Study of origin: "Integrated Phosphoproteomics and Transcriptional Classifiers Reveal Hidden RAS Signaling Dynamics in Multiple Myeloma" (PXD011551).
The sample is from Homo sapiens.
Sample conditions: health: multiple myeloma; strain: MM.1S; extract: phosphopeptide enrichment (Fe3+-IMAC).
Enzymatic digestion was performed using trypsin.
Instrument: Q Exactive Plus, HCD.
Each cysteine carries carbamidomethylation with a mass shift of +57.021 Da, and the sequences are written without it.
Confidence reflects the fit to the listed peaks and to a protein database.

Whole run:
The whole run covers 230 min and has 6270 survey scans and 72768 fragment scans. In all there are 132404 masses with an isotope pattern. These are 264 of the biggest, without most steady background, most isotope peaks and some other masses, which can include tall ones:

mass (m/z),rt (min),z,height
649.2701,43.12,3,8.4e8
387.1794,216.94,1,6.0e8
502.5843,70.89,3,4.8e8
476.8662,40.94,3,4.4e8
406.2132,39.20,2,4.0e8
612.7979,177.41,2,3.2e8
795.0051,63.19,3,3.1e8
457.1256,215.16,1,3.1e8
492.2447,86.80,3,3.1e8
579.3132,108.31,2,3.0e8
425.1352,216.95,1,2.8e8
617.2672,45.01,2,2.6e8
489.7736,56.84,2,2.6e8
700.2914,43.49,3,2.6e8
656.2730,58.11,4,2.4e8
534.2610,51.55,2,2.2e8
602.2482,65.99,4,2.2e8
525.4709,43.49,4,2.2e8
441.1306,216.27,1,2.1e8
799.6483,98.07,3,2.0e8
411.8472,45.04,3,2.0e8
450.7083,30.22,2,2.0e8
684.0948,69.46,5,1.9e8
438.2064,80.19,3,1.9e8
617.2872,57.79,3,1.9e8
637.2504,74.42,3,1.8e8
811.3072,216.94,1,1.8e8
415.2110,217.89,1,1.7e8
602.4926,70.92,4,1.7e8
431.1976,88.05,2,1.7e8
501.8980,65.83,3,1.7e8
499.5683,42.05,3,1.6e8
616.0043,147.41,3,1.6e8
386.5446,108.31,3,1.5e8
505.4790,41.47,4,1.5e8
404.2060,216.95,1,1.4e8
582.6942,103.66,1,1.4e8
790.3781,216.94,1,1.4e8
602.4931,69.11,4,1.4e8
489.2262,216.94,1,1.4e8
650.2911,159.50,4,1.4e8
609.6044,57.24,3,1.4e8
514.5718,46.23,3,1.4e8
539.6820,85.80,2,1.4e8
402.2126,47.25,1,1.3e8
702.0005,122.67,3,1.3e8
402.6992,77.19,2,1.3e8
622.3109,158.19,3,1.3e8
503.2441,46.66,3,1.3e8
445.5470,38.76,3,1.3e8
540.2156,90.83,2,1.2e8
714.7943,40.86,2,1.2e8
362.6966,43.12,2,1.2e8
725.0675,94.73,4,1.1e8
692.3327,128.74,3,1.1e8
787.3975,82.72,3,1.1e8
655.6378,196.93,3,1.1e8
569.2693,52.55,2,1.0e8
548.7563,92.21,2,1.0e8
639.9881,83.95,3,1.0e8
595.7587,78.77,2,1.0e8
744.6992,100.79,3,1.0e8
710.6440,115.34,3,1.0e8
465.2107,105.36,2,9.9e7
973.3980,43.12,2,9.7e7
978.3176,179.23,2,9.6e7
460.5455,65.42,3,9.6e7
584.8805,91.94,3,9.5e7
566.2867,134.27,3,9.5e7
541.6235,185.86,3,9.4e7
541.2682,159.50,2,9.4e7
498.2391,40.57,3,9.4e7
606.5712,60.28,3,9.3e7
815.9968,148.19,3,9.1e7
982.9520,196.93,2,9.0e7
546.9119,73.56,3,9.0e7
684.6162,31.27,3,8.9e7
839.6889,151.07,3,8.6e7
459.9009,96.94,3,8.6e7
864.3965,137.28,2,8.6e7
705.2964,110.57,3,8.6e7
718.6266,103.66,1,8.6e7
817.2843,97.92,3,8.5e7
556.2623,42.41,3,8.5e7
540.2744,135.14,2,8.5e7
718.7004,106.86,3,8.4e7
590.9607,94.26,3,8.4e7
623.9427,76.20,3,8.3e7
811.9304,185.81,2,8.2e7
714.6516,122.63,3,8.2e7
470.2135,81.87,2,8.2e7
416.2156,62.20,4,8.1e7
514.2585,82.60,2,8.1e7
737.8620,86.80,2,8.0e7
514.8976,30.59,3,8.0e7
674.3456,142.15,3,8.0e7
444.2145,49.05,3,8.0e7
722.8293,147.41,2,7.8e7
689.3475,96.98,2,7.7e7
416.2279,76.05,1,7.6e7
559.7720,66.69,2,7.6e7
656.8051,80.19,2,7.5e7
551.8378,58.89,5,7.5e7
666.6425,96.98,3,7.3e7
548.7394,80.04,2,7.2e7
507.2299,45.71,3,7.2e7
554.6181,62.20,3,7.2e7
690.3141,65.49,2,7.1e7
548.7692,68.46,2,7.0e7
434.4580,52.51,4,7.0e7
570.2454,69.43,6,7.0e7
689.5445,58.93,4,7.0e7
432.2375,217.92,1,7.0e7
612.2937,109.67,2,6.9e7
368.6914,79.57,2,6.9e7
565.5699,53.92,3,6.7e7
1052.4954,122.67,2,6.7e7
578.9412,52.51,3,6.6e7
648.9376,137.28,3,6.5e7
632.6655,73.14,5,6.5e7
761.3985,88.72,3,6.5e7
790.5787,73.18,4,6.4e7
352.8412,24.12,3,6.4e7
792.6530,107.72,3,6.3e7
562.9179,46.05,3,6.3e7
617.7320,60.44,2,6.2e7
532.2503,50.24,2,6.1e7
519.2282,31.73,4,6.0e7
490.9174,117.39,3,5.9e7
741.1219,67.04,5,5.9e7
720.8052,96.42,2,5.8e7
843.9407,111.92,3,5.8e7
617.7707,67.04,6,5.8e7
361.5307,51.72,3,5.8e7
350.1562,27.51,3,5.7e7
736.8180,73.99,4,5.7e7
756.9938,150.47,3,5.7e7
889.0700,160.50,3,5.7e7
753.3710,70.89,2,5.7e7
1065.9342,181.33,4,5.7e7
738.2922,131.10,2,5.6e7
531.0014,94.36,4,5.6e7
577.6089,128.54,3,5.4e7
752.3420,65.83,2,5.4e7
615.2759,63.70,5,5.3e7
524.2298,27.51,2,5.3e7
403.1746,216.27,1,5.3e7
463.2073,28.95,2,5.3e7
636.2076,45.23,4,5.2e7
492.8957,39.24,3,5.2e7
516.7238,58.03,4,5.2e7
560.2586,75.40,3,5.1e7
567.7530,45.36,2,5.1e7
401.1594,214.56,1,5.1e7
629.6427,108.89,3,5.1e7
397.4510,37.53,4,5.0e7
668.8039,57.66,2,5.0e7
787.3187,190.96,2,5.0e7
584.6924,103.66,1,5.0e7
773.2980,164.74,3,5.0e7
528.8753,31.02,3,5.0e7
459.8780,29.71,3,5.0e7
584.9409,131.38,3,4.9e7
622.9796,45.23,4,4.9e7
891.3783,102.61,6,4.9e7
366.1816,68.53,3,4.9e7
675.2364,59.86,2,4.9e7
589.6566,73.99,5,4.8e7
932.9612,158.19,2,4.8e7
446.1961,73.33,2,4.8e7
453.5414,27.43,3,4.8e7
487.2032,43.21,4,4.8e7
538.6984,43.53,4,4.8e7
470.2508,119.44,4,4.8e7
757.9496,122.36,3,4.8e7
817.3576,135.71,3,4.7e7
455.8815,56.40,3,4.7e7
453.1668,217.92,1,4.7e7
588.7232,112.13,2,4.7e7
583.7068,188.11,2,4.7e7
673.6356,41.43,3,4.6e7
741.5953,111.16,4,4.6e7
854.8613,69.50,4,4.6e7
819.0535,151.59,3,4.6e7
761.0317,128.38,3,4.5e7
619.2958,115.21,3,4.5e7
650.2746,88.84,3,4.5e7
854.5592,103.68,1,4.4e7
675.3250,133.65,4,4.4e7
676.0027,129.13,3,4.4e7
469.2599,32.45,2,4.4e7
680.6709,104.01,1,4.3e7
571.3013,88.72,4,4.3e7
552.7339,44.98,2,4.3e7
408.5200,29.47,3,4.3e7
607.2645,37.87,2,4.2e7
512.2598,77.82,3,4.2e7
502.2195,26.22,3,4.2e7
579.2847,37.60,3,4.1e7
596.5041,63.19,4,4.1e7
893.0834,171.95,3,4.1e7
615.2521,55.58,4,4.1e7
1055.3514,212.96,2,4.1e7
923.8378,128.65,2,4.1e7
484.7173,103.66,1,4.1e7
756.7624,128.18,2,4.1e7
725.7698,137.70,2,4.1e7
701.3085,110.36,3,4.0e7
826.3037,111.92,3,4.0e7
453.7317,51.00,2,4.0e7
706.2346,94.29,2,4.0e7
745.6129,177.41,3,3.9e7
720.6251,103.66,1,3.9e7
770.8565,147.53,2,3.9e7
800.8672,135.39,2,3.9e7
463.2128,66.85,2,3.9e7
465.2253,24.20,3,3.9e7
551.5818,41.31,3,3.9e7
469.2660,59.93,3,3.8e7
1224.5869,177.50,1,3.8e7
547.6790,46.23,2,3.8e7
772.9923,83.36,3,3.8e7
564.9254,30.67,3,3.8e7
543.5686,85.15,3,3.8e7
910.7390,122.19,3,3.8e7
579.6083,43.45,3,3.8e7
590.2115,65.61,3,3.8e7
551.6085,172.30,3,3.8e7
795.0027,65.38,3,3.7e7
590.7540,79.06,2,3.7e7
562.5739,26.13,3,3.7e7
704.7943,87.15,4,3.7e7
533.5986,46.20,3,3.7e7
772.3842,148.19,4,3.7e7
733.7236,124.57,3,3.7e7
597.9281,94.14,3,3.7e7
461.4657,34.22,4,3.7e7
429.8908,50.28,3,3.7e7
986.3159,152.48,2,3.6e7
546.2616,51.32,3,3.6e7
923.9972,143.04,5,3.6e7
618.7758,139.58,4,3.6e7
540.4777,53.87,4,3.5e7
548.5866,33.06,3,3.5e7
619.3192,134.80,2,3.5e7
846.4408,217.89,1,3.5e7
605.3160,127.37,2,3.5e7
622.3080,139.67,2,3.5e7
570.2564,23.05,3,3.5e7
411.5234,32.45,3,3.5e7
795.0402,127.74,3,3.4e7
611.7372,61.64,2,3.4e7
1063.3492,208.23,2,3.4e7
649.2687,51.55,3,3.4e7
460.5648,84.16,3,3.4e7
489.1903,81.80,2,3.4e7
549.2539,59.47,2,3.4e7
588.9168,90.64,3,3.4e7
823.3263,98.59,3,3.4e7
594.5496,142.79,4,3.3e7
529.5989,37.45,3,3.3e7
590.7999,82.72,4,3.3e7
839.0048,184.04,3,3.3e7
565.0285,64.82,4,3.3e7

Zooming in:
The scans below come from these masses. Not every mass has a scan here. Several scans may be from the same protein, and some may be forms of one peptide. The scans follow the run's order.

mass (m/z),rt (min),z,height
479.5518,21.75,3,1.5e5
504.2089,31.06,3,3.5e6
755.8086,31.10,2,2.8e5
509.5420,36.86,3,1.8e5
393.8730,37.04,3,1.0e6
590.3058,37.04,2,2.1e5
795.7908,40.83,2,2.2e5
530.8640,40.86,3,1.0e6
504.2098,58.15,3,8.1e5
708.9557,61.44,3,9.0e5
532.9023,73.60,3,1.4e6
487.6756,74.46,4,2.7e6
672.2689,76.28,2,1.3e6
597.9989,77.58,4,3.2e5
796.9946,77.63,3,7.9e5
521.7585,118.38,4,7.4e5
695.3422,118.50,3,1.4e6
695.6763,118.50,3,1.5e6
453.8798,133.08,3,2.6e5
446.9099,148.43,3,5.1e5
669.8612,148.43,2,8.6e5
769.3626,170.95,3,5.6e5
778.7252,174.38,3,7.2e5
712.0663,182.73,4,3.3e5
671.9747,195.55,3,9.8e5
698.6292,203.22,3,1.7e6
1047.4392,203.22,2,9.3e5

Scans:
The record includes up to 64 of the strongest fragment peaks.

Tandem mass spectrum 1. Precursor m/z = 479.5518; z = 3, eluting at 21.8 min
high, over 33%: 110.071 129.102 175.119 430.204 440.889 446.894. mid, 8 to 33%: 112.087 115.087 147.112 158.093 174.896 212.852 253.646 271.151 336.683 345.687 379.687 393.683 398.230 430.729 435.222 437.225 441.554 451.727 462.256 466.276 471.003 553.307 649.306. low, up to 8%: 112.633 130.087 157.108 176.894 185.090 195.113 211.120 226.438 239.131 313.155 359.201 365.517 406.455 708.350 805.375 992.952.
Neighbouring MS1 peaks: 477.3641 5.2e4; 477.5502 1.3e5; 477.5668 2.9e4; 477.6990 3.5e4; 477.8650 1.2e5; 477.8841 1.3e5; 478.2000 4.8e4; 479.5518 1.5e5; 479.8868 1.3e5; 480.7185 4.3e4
Best hit: RNPS[Phospho]PDHSYKR [very strong]
Peaks accounted for: 110.07 -> immonium H | 112.09 -> immonium R-NH3 | 157.11 -> y1-H2O | 158.09 -> y1-NH3 | 175.12 -> y1 | 271.15 -> b2 | 336.68 -> y5-H2O++ | 345.69 -> y5++ | 393.68 -> b7-H3PO4++ | 437.23 -> b4-H3PO4 | 446.89 -> parent-H3PO4+++ | 451.73 -> y7++ | 466.28 -> y3 | 553.31 -> y4 | 649.31 -> b6-H3PO4

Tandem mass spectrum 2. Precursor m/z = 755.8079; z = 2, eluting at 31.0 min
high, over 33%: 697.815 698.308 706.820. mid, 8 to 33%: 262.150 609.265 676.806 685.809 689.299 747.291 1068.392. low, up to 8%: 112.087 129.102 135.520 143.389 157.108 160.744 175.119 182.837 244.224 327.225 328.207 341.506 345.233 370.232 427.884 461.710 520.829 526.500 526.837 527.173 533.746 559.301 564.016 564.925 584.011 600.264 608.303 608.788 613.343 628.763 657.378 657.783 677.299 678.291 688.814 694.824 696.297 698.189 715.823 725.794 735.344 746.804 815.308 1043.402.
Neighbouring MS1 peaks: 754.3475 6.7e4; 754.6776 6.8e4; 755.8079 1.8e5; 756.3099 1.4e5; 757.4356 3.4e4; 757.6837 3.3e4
Best hit: RGRS[Phospho]YDSSMESR [strong]; else RGRSYDS[Phospho]SMESR [very weak]
The fragments leave the site open.
Peaks accounted for (best match): 112.09 -> immonium R-NH3 | 157.11 -> y1-H2O | 175.12 -> y1 | 262.15 -> y2 | 370.23 -> b3 | 600.26 -> y10-H3PO4++ | 609.27 -> y5 | 628.76 -> y11-H3PO4++ | 678.29 -> y6-H2O | 696.30 -> y6 | 706.82 -> parent-H3PO4++ | 746.80 -> parent-H2O++ | 747.29 -> parent-NH3++ | 815.31 -> b6 | 1043.40 -> y9-H3PO4

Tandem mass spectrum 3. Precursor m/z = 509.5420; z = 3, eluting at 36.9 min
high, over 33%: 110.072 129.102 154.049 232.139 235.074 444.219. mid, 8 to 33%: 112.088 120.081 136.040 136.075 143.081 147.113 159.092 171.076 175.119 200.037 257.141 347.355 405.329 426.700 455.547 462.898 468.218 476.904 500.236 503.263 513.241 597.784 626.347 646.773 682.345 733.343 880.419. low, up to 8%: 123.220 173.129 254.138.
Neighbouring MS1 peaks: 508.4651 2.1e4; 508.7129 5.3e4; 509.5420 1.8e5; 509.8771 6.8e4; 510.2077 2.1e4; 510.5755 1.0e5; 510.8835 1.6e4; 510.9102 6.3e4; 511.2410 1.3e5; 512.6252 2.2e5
Best hit: SM[Oxidation]WTEHKS[Phospho]PDGR [strong]
Peaks accounted for: 110.07 -> immonium H | 112.09 -> immonium R-NH3 | 159.09 -> immonium W | 171.08 -> b2-CH4SO | 175.12 -> y1 | 232.14 -> y2 | 235.07 -> b2 | 444.22 -> y4 | 513.24 -> y5-H3PO4 | 597.78 -> y10-H3PO4++ | 646.77 -> y10++

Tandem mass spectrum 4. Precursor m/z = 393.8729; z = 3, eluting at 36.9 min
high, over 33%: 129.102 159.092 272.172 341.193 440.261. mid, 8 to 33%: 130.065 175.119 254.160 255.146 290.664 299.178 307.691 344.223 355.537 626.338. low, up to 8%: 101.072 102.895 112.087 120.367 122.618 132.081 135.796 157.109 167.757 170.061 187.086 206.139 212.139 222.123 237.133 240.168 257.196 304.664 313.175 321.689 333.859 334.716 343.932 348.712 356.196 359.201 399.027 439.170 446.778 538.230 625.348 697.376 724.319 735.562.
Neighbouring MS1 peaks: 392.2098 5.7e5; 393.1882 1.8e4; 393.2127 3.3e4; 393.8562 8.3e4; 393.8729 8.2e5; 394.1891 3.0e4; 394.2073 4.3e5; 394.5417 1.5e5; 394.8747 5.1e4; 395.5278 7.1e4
Best hit: KKQAWVS[Phospho]PR [very strong]
Peaks accounted for: 101.07 -> immonium Q | 112.09 -> immonium R-NH3 | 129.10 -> b2++ | 157.11 -> y1-H2O | 159.09 -> immonium W | 175.12 -> y1 | 240.17 -> b2-NH3 | 254.16 -> y2-H2O | 255.15 -> y2-NH3 | 257.20 -> b2 | 272.17 -> y2 | 313.18 -> b5-NH3++ | 321.69 -> b5++ | 341.19 -> y3-H3PO4 | 439.17 -> y3 | 440.26 -> y4-H3PO4 | 625.35 -> b5-NH3 | 626.34 -> y5-H3PO4 | 697.38 -> y6-H3PO4 | 724.32 -> y5

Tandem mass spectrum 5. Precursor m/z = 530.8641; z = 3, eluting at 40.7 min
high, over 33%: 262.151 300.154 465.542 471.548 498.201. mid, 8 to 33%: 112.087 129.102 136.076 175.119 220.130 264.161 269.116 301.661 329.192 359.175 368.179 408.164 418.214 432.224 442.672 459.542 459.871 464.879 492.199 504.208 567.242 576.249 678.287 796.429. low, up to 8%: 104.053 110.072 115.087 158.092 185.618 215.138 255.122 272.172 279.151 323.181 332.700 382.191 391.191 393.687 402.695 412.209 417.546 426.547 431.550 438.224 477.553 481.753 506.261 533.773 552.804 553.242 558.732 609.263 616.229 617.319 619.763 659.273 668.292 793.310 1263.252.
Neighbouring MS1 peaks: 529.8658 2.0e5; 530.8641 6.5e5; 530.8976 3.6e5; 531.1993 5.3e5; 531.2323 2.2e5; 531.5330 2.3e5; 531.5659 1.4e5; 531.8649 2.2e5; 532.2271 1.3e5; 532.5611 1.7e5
Compared with scan 2, this peptide measures about 79.97 Da heavier. The peaks in common include that scan's y1, y2 and y5.
Best hit: RGRS[Phospho]YDS[Phospho]SMESR [very strong]
Peaks accounted for: 104.05 -> immonium M | 112.09 -> immonium R-NH3 | 136.08 -> immonium Y | 158.09 -> y1-NH3 | 175.12 -> y1 | 185.62 -> b3++ | 220.13 -> b4-H3PO4++ | 262.15 -> y2 | 269.12 -> b4++ | 301.66 -> b5-H3PO4++ | 359.18 -> b6-H3PO4++ | 391.19 -> y3 | 408.16 -> b6++ | 442.67 -> b7-H3PO4++ | 498.20 -> parent-H3PO4+++ | 609.26 -> y5 | 616.23 -> b10-H3PO4++ | 678.29 -> y6-H3PO4 | 793.31 -> y7-H3PO4

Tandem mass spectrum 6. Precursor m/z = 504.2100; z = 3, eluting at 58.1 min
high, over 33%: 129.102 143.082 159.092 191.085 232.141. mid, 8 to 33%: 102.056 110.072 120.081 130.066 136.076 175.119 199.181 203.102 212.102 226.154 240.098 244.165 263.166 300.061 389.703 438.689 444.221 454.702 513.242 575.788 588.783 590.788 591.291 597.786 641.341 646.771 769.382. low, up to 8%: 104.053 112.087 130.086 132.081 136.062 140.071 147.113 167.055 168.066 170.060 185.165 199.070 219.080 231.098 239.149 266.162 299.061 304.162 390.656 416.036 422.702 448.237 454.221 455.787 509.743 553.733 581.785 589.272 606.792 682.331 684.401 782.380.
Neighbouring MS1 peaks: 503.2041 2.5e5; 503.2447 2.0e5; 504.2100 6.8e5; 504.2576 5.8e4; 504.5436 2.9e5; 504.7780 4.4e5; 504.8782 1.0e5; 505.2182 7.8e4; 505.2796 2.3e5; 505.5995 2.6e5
Relative to scan 3, this peptide measures about 16.00 Da lighter. Recurring here: that scan's y1, y2, y4 and y10++. Moved by the same mass: that scan's b2 to 219.08.
Best hit: SMWTEHKS[Phospho]PDGR [very strong]
Peaks accounted for: 102.06 -> immonium E | 104.05 -> immonium M | 110.07 -> immonium H | 112.09 -> immonium R-NH3 | 159.09 -> immonium W | 175.12 -> y1 | 191.09 -> a2 | 219.08 -> b2 | 232.14 -> y2 | 389.70 -> y7-H3PO4++ | 438.69 -> y7++ | 444.22 -> y4 | 454.22 -> y8-H3PO4++ | 513.24 -> y5-H3PO4 | 553.73 -> y9++ | 597.79 -> y10-H3PO4++ | 641.34 -> y6-H3PO4 | 646.77 -> y10++

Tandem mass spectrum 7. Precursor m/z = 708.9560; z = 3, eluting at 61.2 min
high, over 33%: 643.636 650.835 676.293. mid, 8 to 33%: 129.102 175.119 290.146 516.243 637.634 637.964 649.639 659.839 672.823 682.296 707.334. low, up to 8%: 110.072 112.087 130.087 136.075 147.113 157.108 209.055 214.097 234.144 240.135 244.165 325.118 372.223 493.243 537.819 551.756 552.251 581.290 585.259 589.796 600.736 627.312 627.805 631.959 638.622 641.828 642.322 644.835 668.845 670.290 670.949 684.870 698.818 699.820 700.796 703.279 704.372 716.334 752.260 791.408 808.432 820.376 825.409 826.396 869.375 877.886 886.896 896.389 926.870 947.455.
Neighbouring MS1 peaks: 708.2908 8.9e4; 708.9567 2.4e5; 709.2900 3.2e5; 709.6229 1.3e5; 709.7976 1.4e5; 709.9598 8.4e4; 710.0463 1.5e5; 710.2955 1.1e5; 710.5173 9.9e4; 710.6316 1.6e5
Best hit: RENLNSYQRNS[Phospho]S[Phospho]PEDR [strong]
Peaks accounted for: 112.09 -> immonium R-NH3 | 136.08 -> immonium Y | 157.11 -> y1-H2O | 175.12 -> y1 | 290.15 -> y2 | 516.24 -> y4 | 581.29 -> b9++ | 585.26 -> y5-H3PO4 | 627.31 -> b5 | 672.82 -> b11-H3PO4++ | 676.29 -> parent-H3PO4+++ | 703.28 -> parent-NH3+++ | 752.26 -> y6-H3PO4 | 869.38 -> b14-H3PO4++ | 926.87 -> b15-H3PO4++

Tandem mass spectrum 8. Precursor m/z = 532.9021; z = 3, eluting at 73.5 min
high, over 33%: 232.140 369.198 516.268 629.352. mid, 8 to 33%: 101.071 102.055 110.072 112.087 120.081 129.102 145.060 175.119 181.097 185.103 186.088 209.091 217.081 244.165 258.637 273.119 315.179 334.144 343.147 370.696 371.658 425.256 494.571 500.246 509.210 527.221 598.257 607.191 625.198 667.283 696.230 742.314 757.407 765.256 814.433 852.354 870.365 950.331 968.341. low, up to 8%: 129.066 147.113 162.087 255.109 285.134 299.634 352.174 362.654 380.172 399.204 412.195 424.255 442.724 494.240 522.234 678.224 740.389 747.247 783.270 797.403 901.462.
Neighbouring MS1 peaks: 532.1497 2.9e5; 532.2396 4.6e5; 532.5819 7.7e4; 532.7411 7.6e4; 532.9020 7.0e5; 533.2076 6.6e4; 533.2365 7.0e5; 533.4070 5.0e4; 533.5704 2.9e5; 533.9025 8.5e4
Best hit: ERGS[Phospho]DASGQLFHGR [very strong]
Peaks accounted for: 101.07 -> immonium Q | 102.06 -> a1 | 110.07 -> immonium H | 112.09 -> immonium R-NH3 | 120.08 -> immonium F | 145.06 -> int(SG) | 175.12 -> y1 | 185.10 -> y3++ | 186.09 -> int(GQ) | 232.14 -> y2 | 255.11 -> int(SGQ-H2O) | 258.64 -> y4++ | 273.12 -> int(SGQ) | 285.13 -> int(FH) | 299.63 -> b6-H3PO4++ | 315.18 -> y5++ | 343.15 -> b7-H3PO4++ | 352.17 -> y3-NH3 | 369.20 -> y3 | 370.70 -> y6-NH3++ | 371.66 -> b8-H3PO4++ | 399.20 -> y7-NH3++ | 412.20 -> b4-H3PO4 | 442.72 -> y8-NH3++ | 500.25 -> parent-H3PO4+++ | 516.27 -> y4 | 527.22 -> parent-NH3+++ | 598.26 -> b6-H3PO4 | 607.19 -> b5-H2O | 625.20 -> b5 | 629.35 -> y5 | 678.22 -> b6-H2O | 696.23 -> b6 | 740.39 -> y6-NH3 | 742.31 -> b8-H3PO4 | 757.41 -> y6 | 765.26 -> b7-H2O | 783.27 -> b7 | 797.40 -> y7-NH3 | 814.43 -> y7 | 870.37 -> b9-H3PO4 | 901.46 -> y8 | 950.33 -> b9-H2O | 968.34 -> b9

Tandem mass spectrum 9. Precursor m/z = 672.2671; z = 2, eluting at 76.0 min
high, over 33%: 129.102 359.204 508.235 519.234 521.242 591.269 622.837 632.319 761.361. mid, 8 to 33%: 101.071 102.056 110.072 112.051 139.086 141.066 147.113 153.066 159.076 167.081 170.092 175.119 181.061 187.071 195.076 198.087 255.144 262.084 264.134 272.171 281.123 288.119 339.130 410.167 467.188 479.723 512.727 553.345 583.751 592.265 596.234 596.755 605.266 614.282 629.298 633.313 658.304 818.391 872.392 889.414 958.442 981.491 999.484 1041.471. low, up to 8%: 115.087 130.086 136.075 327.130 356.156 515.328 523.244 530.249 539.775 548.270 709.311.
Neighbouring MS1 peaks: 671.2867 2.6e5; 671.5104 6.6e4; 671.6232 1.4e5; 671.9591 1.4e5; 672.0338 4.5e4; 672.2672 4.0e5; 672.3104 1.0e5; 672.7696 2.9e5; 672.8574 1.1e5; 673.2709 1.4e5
Best hit: ADTS[Phospho]QEICSPR [very strong]
Peaks accounted for: 101.07 -> immonium Q | 102.06 -> immonium E | 159.08 -> a2 | 175.12 -> y1 | 187.07 -> b2 | 255.14 -> y2-NH3 | 272.17 -> y2 | 288.12 -> b3 | 359.20 -> y3 | 479.72 -> y8-H3PO4++ | 519.23 -> y4 | 530.25 -> y9-H3PO4++ | 632.32 -> y5 | 761.36 -> y6 | 872.39 -> y7-NH3 | 889.41 -> y7 | 958.44 -> y8-H3PO4

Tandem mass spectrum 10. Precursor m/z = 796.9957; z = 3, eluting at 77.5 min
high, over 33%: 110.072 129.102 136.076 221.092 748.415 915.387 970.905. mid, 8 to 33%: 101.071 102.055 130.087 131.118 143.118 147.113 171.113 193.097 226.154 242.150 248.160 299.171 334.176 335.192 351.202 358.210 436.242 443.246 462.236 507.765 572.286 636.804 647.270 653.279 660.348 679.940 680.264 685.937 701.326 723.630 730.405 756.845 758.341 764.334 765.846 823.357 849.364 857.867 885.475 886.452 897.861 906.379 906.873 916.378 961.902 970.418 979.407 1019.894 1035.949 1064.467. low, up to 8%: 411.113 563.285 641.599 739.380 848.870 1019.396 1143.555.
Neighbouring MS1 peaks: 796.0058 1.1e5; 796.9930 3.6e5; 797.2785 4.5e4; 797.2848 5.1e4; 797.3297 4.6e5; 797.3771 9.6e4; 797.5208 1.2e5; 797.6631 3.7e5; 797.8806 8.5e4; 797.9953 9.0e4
Best hit: YGLQDS[Phospho]DEEEEEHPSKTSTK [very strong]
Peaks accounted for: 101.07 -> immonium Q | 102.06 -> immonium E | 110.07 -> immonium H | 129.10 -> y1-H2O | 130.09 -> y1-NH3 | 136.08 -> immonium Y | 143.12 -> int(GL-CO) | 147.11 -> y1 | 171.11 -> int(GL) | 193.10 -> a2 | 221.09 -> b2 | 242.15 -> int(LQ) | 248.16 -> y2 | 299.17 -> int(GLQ) | 334.18 -> b3 | 335.19 -> y3 | 436.24 -> y4 | 443.25 -> y8++ | 462.24 -> b4 | 507.77 -> y9++ | 563.29 -> y10-H2O++ | 572.29 -> y10++ | 636.80 -> y11++ | 685.94 -> y17+++ | 701.33 -> y12++ | 723.63 -> y18+++ | 730.41 -> y7-H2O | 748.42 -> y7 | 756.85 -> y13-H2O++ | 764.33 -> parent-H3PO4+++ | 765.85 -> y13++ | 823.36 -> y14++ | 857.87 -> y15-H3PO4++ | 885.48 -> y8 | 897.86 -> y15-H2O++ | 906.87 -> y15++ | 915.39 -> y16-H3PO4++ | 979.41 -> y17-H3PO4++ | 1019.40 -> b9-H3PO4 | 1019.89 -> y17-NH3++ | 1035.95 -> y18-H3PO4++ | 1064.47 -> y19-H3PO4++ | 1143.56 -> y10

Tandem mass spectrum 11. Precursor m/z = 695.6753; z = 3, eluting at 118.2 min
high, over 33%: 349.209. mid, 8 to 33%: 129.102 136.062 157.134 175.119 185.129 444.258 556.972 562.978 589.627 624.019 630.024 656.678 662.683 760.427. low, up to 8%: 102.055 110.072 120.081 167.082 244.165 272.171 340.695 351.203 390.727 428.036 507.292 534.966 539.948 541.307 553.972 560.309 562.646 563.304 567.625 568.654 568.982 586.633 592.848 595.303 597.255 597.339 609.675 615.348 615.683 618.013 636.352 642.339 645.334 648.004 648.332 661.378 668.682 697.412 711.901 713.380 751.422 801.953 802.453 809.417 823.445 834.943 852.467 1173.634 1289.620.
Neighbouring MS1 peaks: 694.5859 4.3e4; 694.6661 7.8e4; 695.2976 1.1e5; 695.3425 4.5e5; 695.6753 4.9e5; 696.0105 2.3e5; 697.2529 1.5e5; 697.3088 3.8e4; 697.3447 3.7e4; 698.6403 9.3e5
Best hit: ALTT[Phospho]PTHYKLT[Phospho]PRPATR via the M+1 peak [moderate]; else ALT[Phospho]TPTHYKLT[Phospho]PRPATR via the M+1 peak [very weak]
The fragments leave the site open.
Peaks accounted for (best match): 110.07 -> immonium H | 157.13 -> a2 | 175.12 -> y1 | 185.13 -> b2 | 340.70 -> y6-NH3++ | 349.21 -> y6++ | 390.73 -> y7-H3PO4++ | 444.26 -> y4 | 560.31 -> y9++ | 592.85 -> y10-H3PO4++ | 661.38 -> y11-H3PO4++ | 662.68 -> parent-H3PO4+++ | 697.41 -> y6 | 711.90 -> y12-H3PO4++ | 760.43 -> y13-H3PO4++ | 809.42 -> y13++ | 1289.62 -> b11-H3PO4

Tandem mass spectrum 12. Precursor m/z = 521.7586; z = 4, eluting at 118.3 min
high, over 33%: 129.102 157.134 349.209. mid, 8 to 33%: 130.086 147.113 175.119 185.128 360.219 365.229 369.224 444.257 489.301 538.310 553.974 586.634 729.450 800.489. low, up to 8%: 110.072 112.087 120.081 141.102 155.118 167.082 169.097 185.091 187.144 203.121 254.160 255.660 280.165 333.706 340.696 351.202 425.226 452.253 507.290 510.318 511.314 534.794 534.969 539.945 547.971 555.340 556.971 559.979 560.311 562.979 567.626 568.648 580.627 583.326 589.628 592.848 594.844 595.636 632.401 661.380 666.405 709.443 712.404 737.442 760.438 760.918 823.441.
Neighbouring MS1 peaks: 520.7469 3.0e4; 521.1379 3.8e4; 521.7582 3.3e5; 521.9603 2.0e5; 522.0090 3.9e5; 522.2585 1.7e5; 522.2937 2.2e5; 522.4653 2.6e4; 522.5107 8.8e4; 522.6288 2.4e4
Best hit: ALTT[Phospho]PTHYKLT[Phospho]PRPATR [moderate]; else ALT[Phospho]TPTHYKLT[Phospho]PRPATR [very weak]
The fragments leave the site open.
Peaks accounted for (best match): 110.07 -> immonium H | 112.09 -> immonium R-NH3 | 157.13 -> a2 | 175.12 -> y1 | 185.13 -> b2 | 340.70 -> y6-NH3++ | 349.21 -> y6++ | 444.26 -> y4 | 511.31 -> y9-H3PO4++ | 539.95 -> y13+++ | 560.31 -> y9++ | 583.33 -> y5-NH3 | 592.85 -> y10-H3PO4++ | 661.38 -> y11-H3PO4++

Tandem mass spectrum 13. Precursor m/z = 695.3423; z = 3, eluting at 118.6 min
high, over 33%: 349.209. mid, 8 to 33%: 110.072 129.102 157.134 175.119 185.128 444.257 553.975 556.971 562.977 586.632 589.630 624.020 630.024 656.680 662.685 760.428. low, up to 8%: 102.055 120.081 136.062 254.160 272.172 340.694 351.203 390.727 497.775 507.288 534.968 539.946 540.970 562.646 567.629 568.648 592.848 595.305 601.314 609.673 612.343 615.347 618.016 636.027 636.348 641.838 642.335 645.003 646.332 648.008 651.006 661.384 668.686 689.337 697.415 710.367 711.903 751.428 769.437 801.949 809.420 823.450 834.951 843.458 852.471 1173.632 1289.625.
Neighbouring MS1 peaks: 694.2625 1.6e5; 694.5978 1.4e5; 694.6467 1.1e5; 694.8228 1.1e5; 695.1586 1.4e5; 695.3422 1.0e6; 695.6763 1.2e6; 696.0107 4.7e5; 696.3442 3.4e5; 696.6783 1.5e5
Best hit: ALTT[Phospho]PTHYKLT[Phospho]PRPATR [moderate]; else ALT[Phospho]TPTHYKLT[Phospho]PRPATR [very weak]
The fragments leave the site open.
Peaks accounted for (best match): 110.07 -> immonium H | 157.13 -> a2 | 175.12 -> y1 | 185.13 -> b2 | 254.16 -> int(PR) | 340.69 -> y6-NH3++ | 349.21 -> y6++ | 390.73 -> y7-H3PO4++ | 444.26 -> y4 | 592.85 -> y10-H3PO4++ | 641.84 -> y10++ | 642.34 -> y10++ iso1 | 661.38 -> y11-H3PO4++ | 662.69 -> parent-H3PO4+++ | 689.34 -> parent-H2O+++ | 697.42 -> y6 | 710.37 -> y11++ | 711.90 -> y12-H3PO4++ | 760.43 -> y13-H3PO4++ | 809.42 -> y13++ | 1289.63 -> b11-H3PO4

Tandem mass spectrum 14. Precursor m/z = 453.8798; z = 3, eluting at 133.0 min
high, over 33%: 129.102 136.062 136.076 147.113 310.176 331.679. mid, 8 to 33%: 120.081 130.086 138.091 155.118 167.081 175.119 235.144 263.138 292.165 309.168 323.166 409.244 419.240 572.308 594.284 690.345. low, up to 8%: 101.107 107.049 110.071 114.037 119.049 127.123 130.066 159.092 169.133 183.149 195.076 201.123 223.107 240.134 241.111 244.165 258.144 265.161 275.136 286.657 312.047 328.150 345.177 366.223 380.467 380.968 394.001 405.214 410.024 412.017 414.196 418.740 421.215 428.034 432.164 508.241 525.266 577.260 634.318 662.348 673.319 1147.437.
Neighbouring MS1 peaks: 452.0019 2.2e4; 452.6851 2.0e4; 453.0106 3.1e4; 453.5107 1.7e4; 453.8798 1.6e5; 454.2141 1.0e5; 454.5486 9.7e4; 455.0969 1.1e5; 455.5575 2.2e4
Best hit: KESYS[Phospho]IYVYK [very strong]
Peaks accounted for: 101.11 -> a1 | 129.10 -> y1-H2O | 130.09 -> y1-NH3 | 136.08 -> immonium Y | 147.11 -> y1 | 235.14 -> int(YV-CO) | 240.13 -> b2-H2O | 258.14 -> b2 | 263.14 -> int(YV) | 286.66 -> y4++ | 292.17 -> y2-H2O | 310.18 -> y2 | 328.15 -> b3-NH3 | 345.18 -> b3 | 409.24 -> y3 | 508.24 -> b4 | 572.31 -> y4 | 577.26 -> b5-H3PO4 | 690.35 -> b6-H3PO4

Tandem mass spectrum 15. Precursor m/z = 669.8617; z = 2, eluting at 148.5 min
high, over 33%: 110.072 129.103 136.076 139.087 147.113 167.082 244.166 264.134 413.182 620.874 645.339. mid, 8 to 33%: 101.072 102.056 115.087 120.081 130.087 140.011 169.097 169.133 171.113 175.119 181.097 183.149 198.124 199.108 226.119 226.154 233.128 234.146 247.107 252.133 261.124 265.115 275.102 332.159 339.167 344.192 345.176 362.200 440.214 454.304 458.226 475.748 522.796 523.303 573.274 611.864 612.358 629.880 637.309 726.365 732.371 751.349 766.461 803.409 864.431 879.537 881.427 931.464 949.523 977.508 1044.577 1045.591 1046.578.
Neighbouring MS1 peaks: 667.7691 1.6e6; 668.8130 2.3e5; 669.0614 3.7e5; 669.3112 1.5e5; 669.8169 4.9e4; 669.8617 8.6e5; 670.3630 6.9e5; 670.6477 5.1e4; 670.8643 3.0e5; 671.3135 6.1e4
Best hit: TRS[Phospho]LVGGLLQSK [moderate]; else T[Phospho]RSLVGGLLQSK [very weak]
The fragments leave the site open.
Peaks accounted for (best match): 101.07 -> immonium Q | 129.10 -> y1-H2O | 130.09 -> y1-NH3 | 147.11 -> y1 | 234.15 -> y2 | 344.19 -> y3-H2O | 345.18 -> y3-NH3 | 362.20 -> y3 | 620.87 -> parent-H3PO4++ | 637.31 -> b5 | 751.35 -> b7 | 766.46 -> b8-H3PO4 | 864.43 -> b8 | 879.54 -> b9-H3PO4 | 949.52 -> a9 | 977.51 -> b9

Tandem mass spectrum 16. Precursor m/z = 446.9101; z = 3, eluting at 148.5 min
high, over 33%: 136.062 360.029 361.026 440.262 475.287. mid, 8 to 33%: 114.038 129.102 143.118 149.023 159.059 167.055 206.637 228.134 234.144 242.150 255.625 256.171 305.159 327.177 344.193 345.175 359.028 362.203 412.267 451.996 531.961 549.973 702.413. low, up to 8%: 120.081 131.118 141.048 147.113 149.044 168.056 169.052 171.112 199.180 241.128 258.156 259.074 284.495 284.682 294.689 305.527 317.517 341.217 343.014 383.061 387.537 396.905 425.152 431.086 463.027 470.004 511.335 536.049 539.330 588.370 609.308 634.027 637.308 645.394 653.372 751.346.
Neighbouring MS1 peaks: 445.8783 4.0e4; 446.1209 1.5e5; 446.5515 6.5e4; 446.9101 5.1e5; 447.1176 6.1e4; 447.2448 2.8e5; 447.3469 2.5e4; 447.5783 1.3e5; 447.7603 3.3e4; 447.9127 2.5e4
Best hit: TRS[Phospho]LVGGLLQSK [very strong]
Peaks accounted for: 129.10 -> y1-H2O | 147.11 -> y1 | 228.13 -> int(GGL) | 234.14 -> y2 | 241.13 -> b2-NH3 | 258.16 -> b2 | 294.69 -> y5++ | 305.53 -> y9+++ | 327.18 -> b3-H3PO4 | 341.22 -> int(GGLL) | 344.19 -> y3-H2O | 345.18 -> y3-NH3 | 362.20 -> y3 | 425.15 -> b3 | 440.26 -> b4-H3PO4 | 475.29 -> y4 | 539.33 -> b5-H3PO4 | 588.37 -> y5 | 609.31 -> a5 | 637.31 -> b5 | 645.39 -> y6 | 653.37 -> b7-H3PO4 | 702.41 -> y7 | 751.35 -> b7

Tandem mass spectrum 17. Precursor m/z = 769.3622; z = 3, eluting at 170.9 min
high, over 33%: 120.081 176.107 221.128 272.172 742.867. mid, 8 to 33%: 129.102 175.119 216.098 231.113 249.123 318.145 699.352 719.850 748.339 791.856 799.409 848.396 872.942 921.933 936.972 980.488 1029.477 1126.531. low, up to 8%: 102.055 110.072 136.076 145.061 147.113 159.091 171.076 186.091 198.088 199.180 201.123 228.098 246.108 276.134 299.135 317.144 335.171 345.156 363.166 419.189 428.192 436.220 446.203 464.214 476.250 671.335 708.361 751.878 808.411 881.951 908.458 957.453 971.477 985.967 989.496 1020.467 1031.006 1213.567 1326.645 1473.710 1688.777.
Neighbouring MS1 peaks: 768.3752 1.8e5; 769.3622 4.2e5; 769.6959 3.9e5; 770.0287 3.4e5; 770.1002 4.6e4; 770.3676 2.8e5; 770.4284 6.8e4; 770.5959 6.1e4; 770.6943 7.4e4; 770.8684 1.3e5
Best hit: FTSGAFLSPSVSVQECRT[Phospho]PR [strong]; else FTSGAFLSPSVS[Phospho]VQECRTPR [very weak]
The fragments leave the site open.
Peaks accounted for (best match): 102.06 -> immonium E | 120.08 -> immonium F | 145.06 -> int(SG) | 175.12 -> y1 | 198.09 -> int(SGA-H2O) | 201.12 -> int(LS) | 216.10 -> int(SGA) | 221.13 -> a2 | 228.10 -> int(TSG-H2O) | 231.11 -> b2-H2O | 246.11 -> int(TSG) | 249.12 -> b2 | 272.17 -> y2 | 276.13 -> int(GAF) | 317.14 -> int(TSGA) | 318.15 -> b3-H2O | 363.17 -> int(SGAF) | 436.22 -> a5 | 446.20 -> b5-H2O | 464.21 -> b5 | 671.34 -> y5-H3PO4 | 699.35 -> y12-H3PO4++ | 742.87 -> y13-H3PO4++ | 748.34 -> y12++ | 791.86 -> y13++ | 799.41 -> y14-H3PO4++ | 848.40 -> y14++ | 872.94 -> y15-H3PO4++ | 908.46 -> b9 | 921.93 -> y15++ | 936.97 -> y17-H3PO4++ | 957.45 -> y16++ | 980.49 -> y18-H3PO4++ | 985.97 -> y17++ | 1020.47 -> y18-H2O++ | 1029.48 -> y18++ | 1031.01 -> y19-H3PO4++

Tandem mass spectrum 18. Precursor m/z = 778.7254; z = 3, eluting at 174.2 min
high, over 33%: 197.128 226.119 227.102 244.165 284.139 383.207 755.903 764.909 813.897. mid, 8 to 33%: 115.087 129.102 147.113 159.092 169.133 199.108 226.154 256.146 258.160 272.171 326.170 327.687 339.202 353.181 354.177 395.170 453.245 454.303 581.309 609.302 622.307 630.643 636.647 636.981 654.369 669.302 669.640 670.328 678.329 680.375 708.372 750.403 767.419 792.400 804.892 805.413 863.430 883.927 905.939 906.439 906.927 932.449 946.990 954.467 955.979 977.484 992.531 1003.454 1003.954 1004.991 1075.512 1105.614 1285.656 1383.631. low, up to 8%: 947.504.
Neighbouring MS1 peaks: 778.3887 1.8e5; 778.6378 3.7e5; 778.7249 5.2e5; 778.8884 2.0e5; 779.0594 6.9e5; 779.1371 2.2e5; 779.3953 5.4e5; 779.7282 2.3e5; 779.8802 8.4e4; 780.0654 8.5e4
Best hit: VPEPWVPPSSAPREPSS[Phospho]PLPK [moderate]; else VPEPWVPPSSAPREPS[Phospho]SPLPK [very weak]; else VPEPWVPPSS[Phospho]APREPSSPLPK [very weak]
The fragments leave the site open.
Peaks accounted for (best match): 129.10 -> y1-H2O | 147.11 -> y1 | 159.09 -> immonium W | 169.13 -> a2 | 197.13 -> b2 | 226.15 -> y2-H2O | 244.17 -> y2 | 326.17 -> b3 | 383.21 -> int(PWV) | 454.30 -> y4 | 581.31 -> a5 | 609.30 -> b5 | 680.38 -> a6 | 708.37 -> b6 | 764.91 -> y15-H3PO4++ | 804.89 -> y15-H2O++ | 813.90 -> y15++ | 863.43 -> y16++ | 1004.99 -> y18++

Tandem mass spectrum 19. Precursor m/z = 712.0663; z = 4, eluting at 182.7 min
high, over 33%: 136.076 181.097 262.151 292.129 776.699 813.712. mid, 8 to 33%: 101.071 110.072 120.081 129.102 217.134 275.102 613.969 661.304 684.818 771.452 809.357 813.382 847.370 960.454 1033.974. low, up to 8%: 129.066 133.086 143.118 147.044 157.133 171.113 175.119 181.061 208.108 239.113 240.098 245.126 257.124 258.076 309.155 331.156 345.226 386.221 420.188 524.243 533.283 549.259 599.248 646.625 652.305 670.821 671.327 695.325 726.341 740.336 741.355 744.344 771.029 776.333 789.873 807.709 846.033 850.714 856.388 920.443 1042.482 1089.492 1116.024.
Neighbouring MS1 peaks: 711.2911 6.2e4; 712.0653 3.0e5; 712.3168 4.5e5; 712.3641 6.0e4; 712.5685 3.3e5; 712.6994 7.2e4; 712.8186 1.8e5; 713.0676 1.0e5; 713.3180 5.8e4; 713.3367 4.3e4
Best hit: YQQPFEDFRIS[Phospho]QEHLADHFDSR [very strong]
Peaks accounted for: 101.07 -> immonium Q | 110.07 -> immonium H | 120.08 -> immonium F | 136.08 -> immonium Y | 175.12 -> y1 | 245.13 -> y2-NH3 | 257.12 -> int(QQ) | 262.15 -> y2 | 275.10 -> b2-NH3 | 292.13 -> b2 | 331.16 -> y5++ | 420.19 -> b3 | 524.24 -> y4 | 549.26 -> y9++ | 646.63 -> y15+++ | 661.30 -> y5 | 776.33 -> y6 | 809.36 -> y19+++ | 847.37 -> y7 | 920.44 -> y15-H3PO4++ | 960.45 -> y8 | 1042.48 -> y17-H3PO4++ | 1116.02 -> y18-H3PO4++

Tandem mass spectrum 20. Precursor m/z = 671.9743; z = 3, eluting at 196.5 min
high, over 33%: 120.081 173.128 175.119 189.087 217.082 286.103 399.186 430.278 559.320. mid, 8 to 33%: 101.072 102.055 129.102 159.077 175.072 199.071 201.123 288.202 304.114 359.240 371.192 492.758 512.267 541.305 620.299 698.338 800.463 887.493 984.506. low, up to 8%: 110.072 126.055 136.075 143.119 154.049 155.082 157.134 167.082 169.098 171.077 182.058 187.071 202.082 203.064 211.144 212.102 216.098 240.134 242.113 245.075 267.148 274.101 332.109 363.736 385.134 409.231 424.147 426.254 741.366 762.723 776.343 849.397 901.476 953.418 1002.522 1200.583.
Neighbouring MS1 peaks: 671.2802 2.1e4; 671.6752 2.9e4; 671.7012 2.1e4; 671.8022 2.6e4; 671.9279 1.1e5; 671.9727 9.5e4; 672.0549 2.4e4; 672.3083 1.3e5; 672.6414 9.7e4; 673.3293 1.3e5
Best hit: SESLIDAS[Phospho]EDSQLEAAIR [moderate]; else SESLIDASEDS[Phospho]QLEAAIR [very weak]
The fragments leave the site open.
Peaks accounted for (best match): 101.07 -> immonium Q | 102.06 -> immonium E | 159.08 -> int(DA-CO) | 173.13 -> int(SL-CO) | 175.07 -> int(DS-CO) | 175.12 -> y1 | 187.07 -> int(DA) | 189.09 -> a2 | 199.07 -> b2-H2O | 201.12 -> int(SL) | 203.06 -> int(DS) | 216.10 -> int(SQ) | 217.08 -> b2 | 245.08 -> int(ED) | 286.10 -> b3-H2O | 288.20 -> y2 | 304.11 -> b3 | 332.11 -> int(EDS) | 359.24 -> y3 | 371.19 -> int(QLE) | 399.19 -> b4-H2O | 430.28 -> y4 | 492.76 -> y9-H2O++ | 512.27 -> b5-H2O | 541.31 -> y5-H2O | 559.32 -> y5 | 698.34 -> b7-H2O | 800.46 -> y7 | 887.49 -> y8 | 984.51 -> y9-H2O | 1002.52 -> y9 | 1200.58 -> y11-H3PO4

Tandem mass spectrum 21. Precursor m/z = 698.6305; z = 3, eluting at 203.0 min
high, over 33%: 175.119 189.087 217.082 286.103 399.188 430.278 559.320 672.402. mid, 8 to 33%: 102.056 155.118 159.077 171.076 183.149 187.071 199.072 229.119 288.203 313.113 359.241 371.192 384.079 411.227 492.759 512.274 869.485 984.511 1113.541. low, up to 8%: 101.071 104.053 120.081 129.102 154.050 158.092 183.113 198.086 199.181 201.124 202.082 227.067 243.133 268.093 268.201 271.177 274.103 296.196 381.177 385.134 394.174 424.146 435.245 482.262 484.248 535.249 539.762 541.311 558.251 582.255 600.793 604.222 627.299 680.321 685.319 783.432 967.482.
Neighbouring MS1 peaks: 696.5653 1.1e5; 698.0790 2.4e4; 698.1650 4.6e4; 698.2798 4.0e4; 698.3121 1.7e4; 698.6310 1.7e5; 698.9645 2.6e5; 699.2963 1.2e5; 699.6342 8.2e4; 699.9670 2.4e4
Best hit: SES[Phospho]LIDASEDS[Phospho]QLEAAIR [strong]; else S[Phospho]ESLIDASEDS[Phospho]QLEAAIR [very weak]
The fragments leave the site open.
Peaks accounted for (best match): 101.07 -> immonium Q | 102.06 -> immonium E | 158.09 -> y1-NH3 | 159.08 -> int(AS) | 175.12 -> y1 | 187.07 -> int(DA) | 189.09 -> a2 | 199.07 -> b2-H2O | 201.12 -> int(ID-CO) | 217.08 -> b2 | 229.12 -> int(ID) | 243.13 -> int(LE) | 271.18 -> y2-NH3 | 274.10 -> int(DAS) | 286.10 -> b3-H3PO4 | 288.20 -> y2 | 359.24 -> y3 | 371.19 -> int(QLE) | 384.08 -> b3 | 394.17 -> int(S[Phospho]LI) | 399.19 -> b4-H3PO4 | 430.28 -> y4 | 435.25 -> y8-H3PO4++ | 492.76 -> y9-H3PO4++ | 512.27 -> b5-H3PO4 | 541.31 -> y5-H2O | 559.32 -> y5 | 600.79 -> y11-H3PO4++ | 627.30 -> b6-H3PO4 | 672.40 -> y6 | 783.43 -> y7-NH3 | 869.49 -> y8-H3PO4 | 984.51 -> y9-H3PO4

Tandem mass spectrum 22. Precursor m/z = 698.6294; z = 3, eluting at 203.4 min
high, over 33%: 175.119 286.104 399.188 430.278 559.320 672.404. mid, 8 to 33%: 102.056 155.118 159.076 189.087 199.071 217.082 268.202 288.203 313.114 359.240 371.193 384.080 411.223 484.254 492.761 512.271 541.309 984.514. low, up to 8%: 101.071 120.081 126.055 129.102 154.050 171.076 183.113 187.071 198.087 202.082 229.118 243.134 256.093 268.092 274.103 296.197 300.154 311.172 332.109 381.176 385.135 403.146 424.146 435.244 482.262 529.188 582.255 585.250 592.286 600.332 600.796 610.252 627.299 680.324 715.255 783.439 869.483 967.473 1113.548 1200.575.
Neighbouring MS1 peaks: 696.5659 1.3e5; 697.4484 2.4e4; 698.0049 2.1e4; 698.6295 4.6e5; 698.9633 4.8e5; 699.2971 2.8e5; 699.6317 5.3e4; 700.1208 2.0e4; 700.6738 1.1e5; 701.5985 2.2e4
Same precursor as scan 21 and at about the same time. Shared peaks include that scan's b2, b3, y1, y2, y3, y4, y5 and y6.
Best hit: SES[Phospho]LIDASEDS[Phospho]QLEAAIR [very strong]
Peaks accounted for: 101.07 -> immonium Q | 102.06 -> immonium E | 159.08 -> int(AS) | 175.12 -> y1 | 187.07 -> int(DA) | 189.09 -> a2 | 199.07 -> b2-H2O | 217.08 -> b2 | 229.12 -> int(ID) | 243.13 -> int(LE) | 256.09 -> int(DAS-H2O) | 274.10 -> int(DAS) | 286.10 -> b3-H3PO4 | 288.20 -> y2 | 300.15 -> int(IDA) | 332.11 -> int(SED) | 359.24 -> y3 | 371.19 -> int(QLE) | 384.08 -> b3 | 399.19 -> b4-H3PO4 | 403.15 -> int(DASE) | 430.28 -> y4 | 435.24 -> y8-H3PO4++ | 492.76 -> y9-H3PO4++ | 512.27 -> b5-H3PO4 | 541.31 -> y5-H2O | 559.32 -> y5 | 582.26 -> a5 | 600.80 -> y11-H3PO4++ | 610.25 -> b5 | 627.30 -> b6-H3PO4 | 672.40 -> y6 | 783.44 -> y7-NH3 | 869.48 -> y8-H3PO4 | 984.51 -> y9-H3PO4 | 1113.55 -> y10-H3PO4

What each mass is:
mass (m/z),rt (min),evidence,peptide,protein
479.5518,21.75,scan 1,RNPS[Phospho]PDHSYKR,ZRSR2
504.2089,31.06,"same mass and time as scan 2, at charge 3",RGRS[Phospho]YDSSMESR (site uncertain),CWC22
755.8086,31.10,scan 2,RGRS[Phospho]YDSSMESR (site uncertain),CWC22
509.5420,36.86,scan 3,SM[Oxidation]WTEHKS[Phospho]PDGR,PRPF40A
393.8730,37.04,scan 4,KKQAWVS[Phospho]PR,JSRP1
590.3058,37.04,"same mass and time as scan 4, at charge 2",KKQAWVS[Phospho]PR,JSRP1
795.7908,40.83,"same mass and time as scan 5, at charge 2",RGRS[Phospho]YDS[Phospho]SMESR,CWC22
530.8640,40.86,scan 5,RGRS[Phospho]YDS[Phospho]SMESR,CWC22
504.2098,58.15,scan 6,SMWTEHKS[Phospho]PDGR,PRPF40A
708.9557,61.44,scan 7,RENLNSYQRNS[Phospho]S[Phospho]PEDR,CWC22
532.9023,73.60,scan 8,ERGS[Phospho]DASGQLFHGR,PLCG1
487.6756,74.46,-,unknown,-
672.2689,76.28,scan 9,ADTS[Phospho]QEICSPR,NUP98
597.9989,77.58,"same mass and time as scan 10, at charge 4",YGLQDS[Phospho]DEEEEEHPSKTSTK,NUP98
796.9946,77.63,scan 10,YGLQDS[Phospho]DEEEEEHPSKTSTK,NUP98
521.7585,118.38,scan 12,ALTT[Phospho]PTHYKLT[Phospho]PRPATR (site uncertain),NUP98
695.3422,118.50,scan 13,ALTT[Phospho]PTHYKLT[Phospho]PRPATR (site uncertain),NUP98
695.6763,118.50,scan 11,ALTT[Phospho]PTHYKLT[Phospho]PRPATR via the M+1 peak (site uncertain),NUP98
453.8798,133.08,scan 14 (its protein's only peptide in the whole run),KESYS[Phospho]IYVYK,H2BC11 (or a close relative) (rests on one peptide)
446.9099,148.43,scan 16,TRS[Phospho]LVGGLLQSK,NUP98
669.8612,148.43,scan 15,TRS[Phospho]LVGGLLQSK (site uncertain),NUP98
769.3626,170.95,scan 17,FTSGAFLSPSVSVQECRT[Phospho]PR (site uncertain),NUP98
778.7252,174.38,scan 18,VPEPWVPPSSAPREPSS[Phospho]PLPK (site uncertain),JSRP1
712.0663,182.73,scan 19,YQQPFEDFRIS[Phospho]QEHLADHFDSR,PLCG1
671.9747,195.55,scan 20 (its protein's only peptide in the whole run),SESLIDAS[Phospho]EDSQLEAAIR (site uncertain),UBXN7 (rests on one peptide)
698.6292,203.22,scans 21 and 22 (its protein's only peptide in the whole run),SES[Phospho]LIDASEDS[Phospho]QLEAAIR,UBXN7 (rests on one peptide)
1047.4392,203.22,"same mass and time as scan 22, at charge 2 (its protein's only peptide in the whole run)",SES[Phospho]LIDASEDS[Phospho]QLEAAIR,UBXN7 (rests on one peptide)

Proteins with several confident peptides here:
- Scans 2, 5 and 7: 2 peptides of Pre-mRNA-splicing factor CWC22 homolog (CWC22, Q9HCG8). These scans cover residues 17-32 and 58-69 of its 908 residues.
- Scans 4 and 18: 2 peptides of Junctional sarcoplasmic reticulum protein 1 (JSRP1, Q96MG2). These scans cover residues 158-178 and 302-310 of its 331 residues.
- Scans 8 and 19: 2 peptides of 1-phosphatidylinositol 4,5-bisphosphate phosphodiesterase gamma-1 (PLCG1, P19174). These scans cover residues 1230-1243 and 1253-1274 of its 1290 residues.
- Scans 9, 10, 11, 12, 13, 15, 16 and 17: 5 peptides of Nuclear pore complex protein Nup98-Nup96 (NUP98, P52948). These scans cover residues 543-559, 883-902, 1020-1030 and 1041-1072 of its 1817 residues.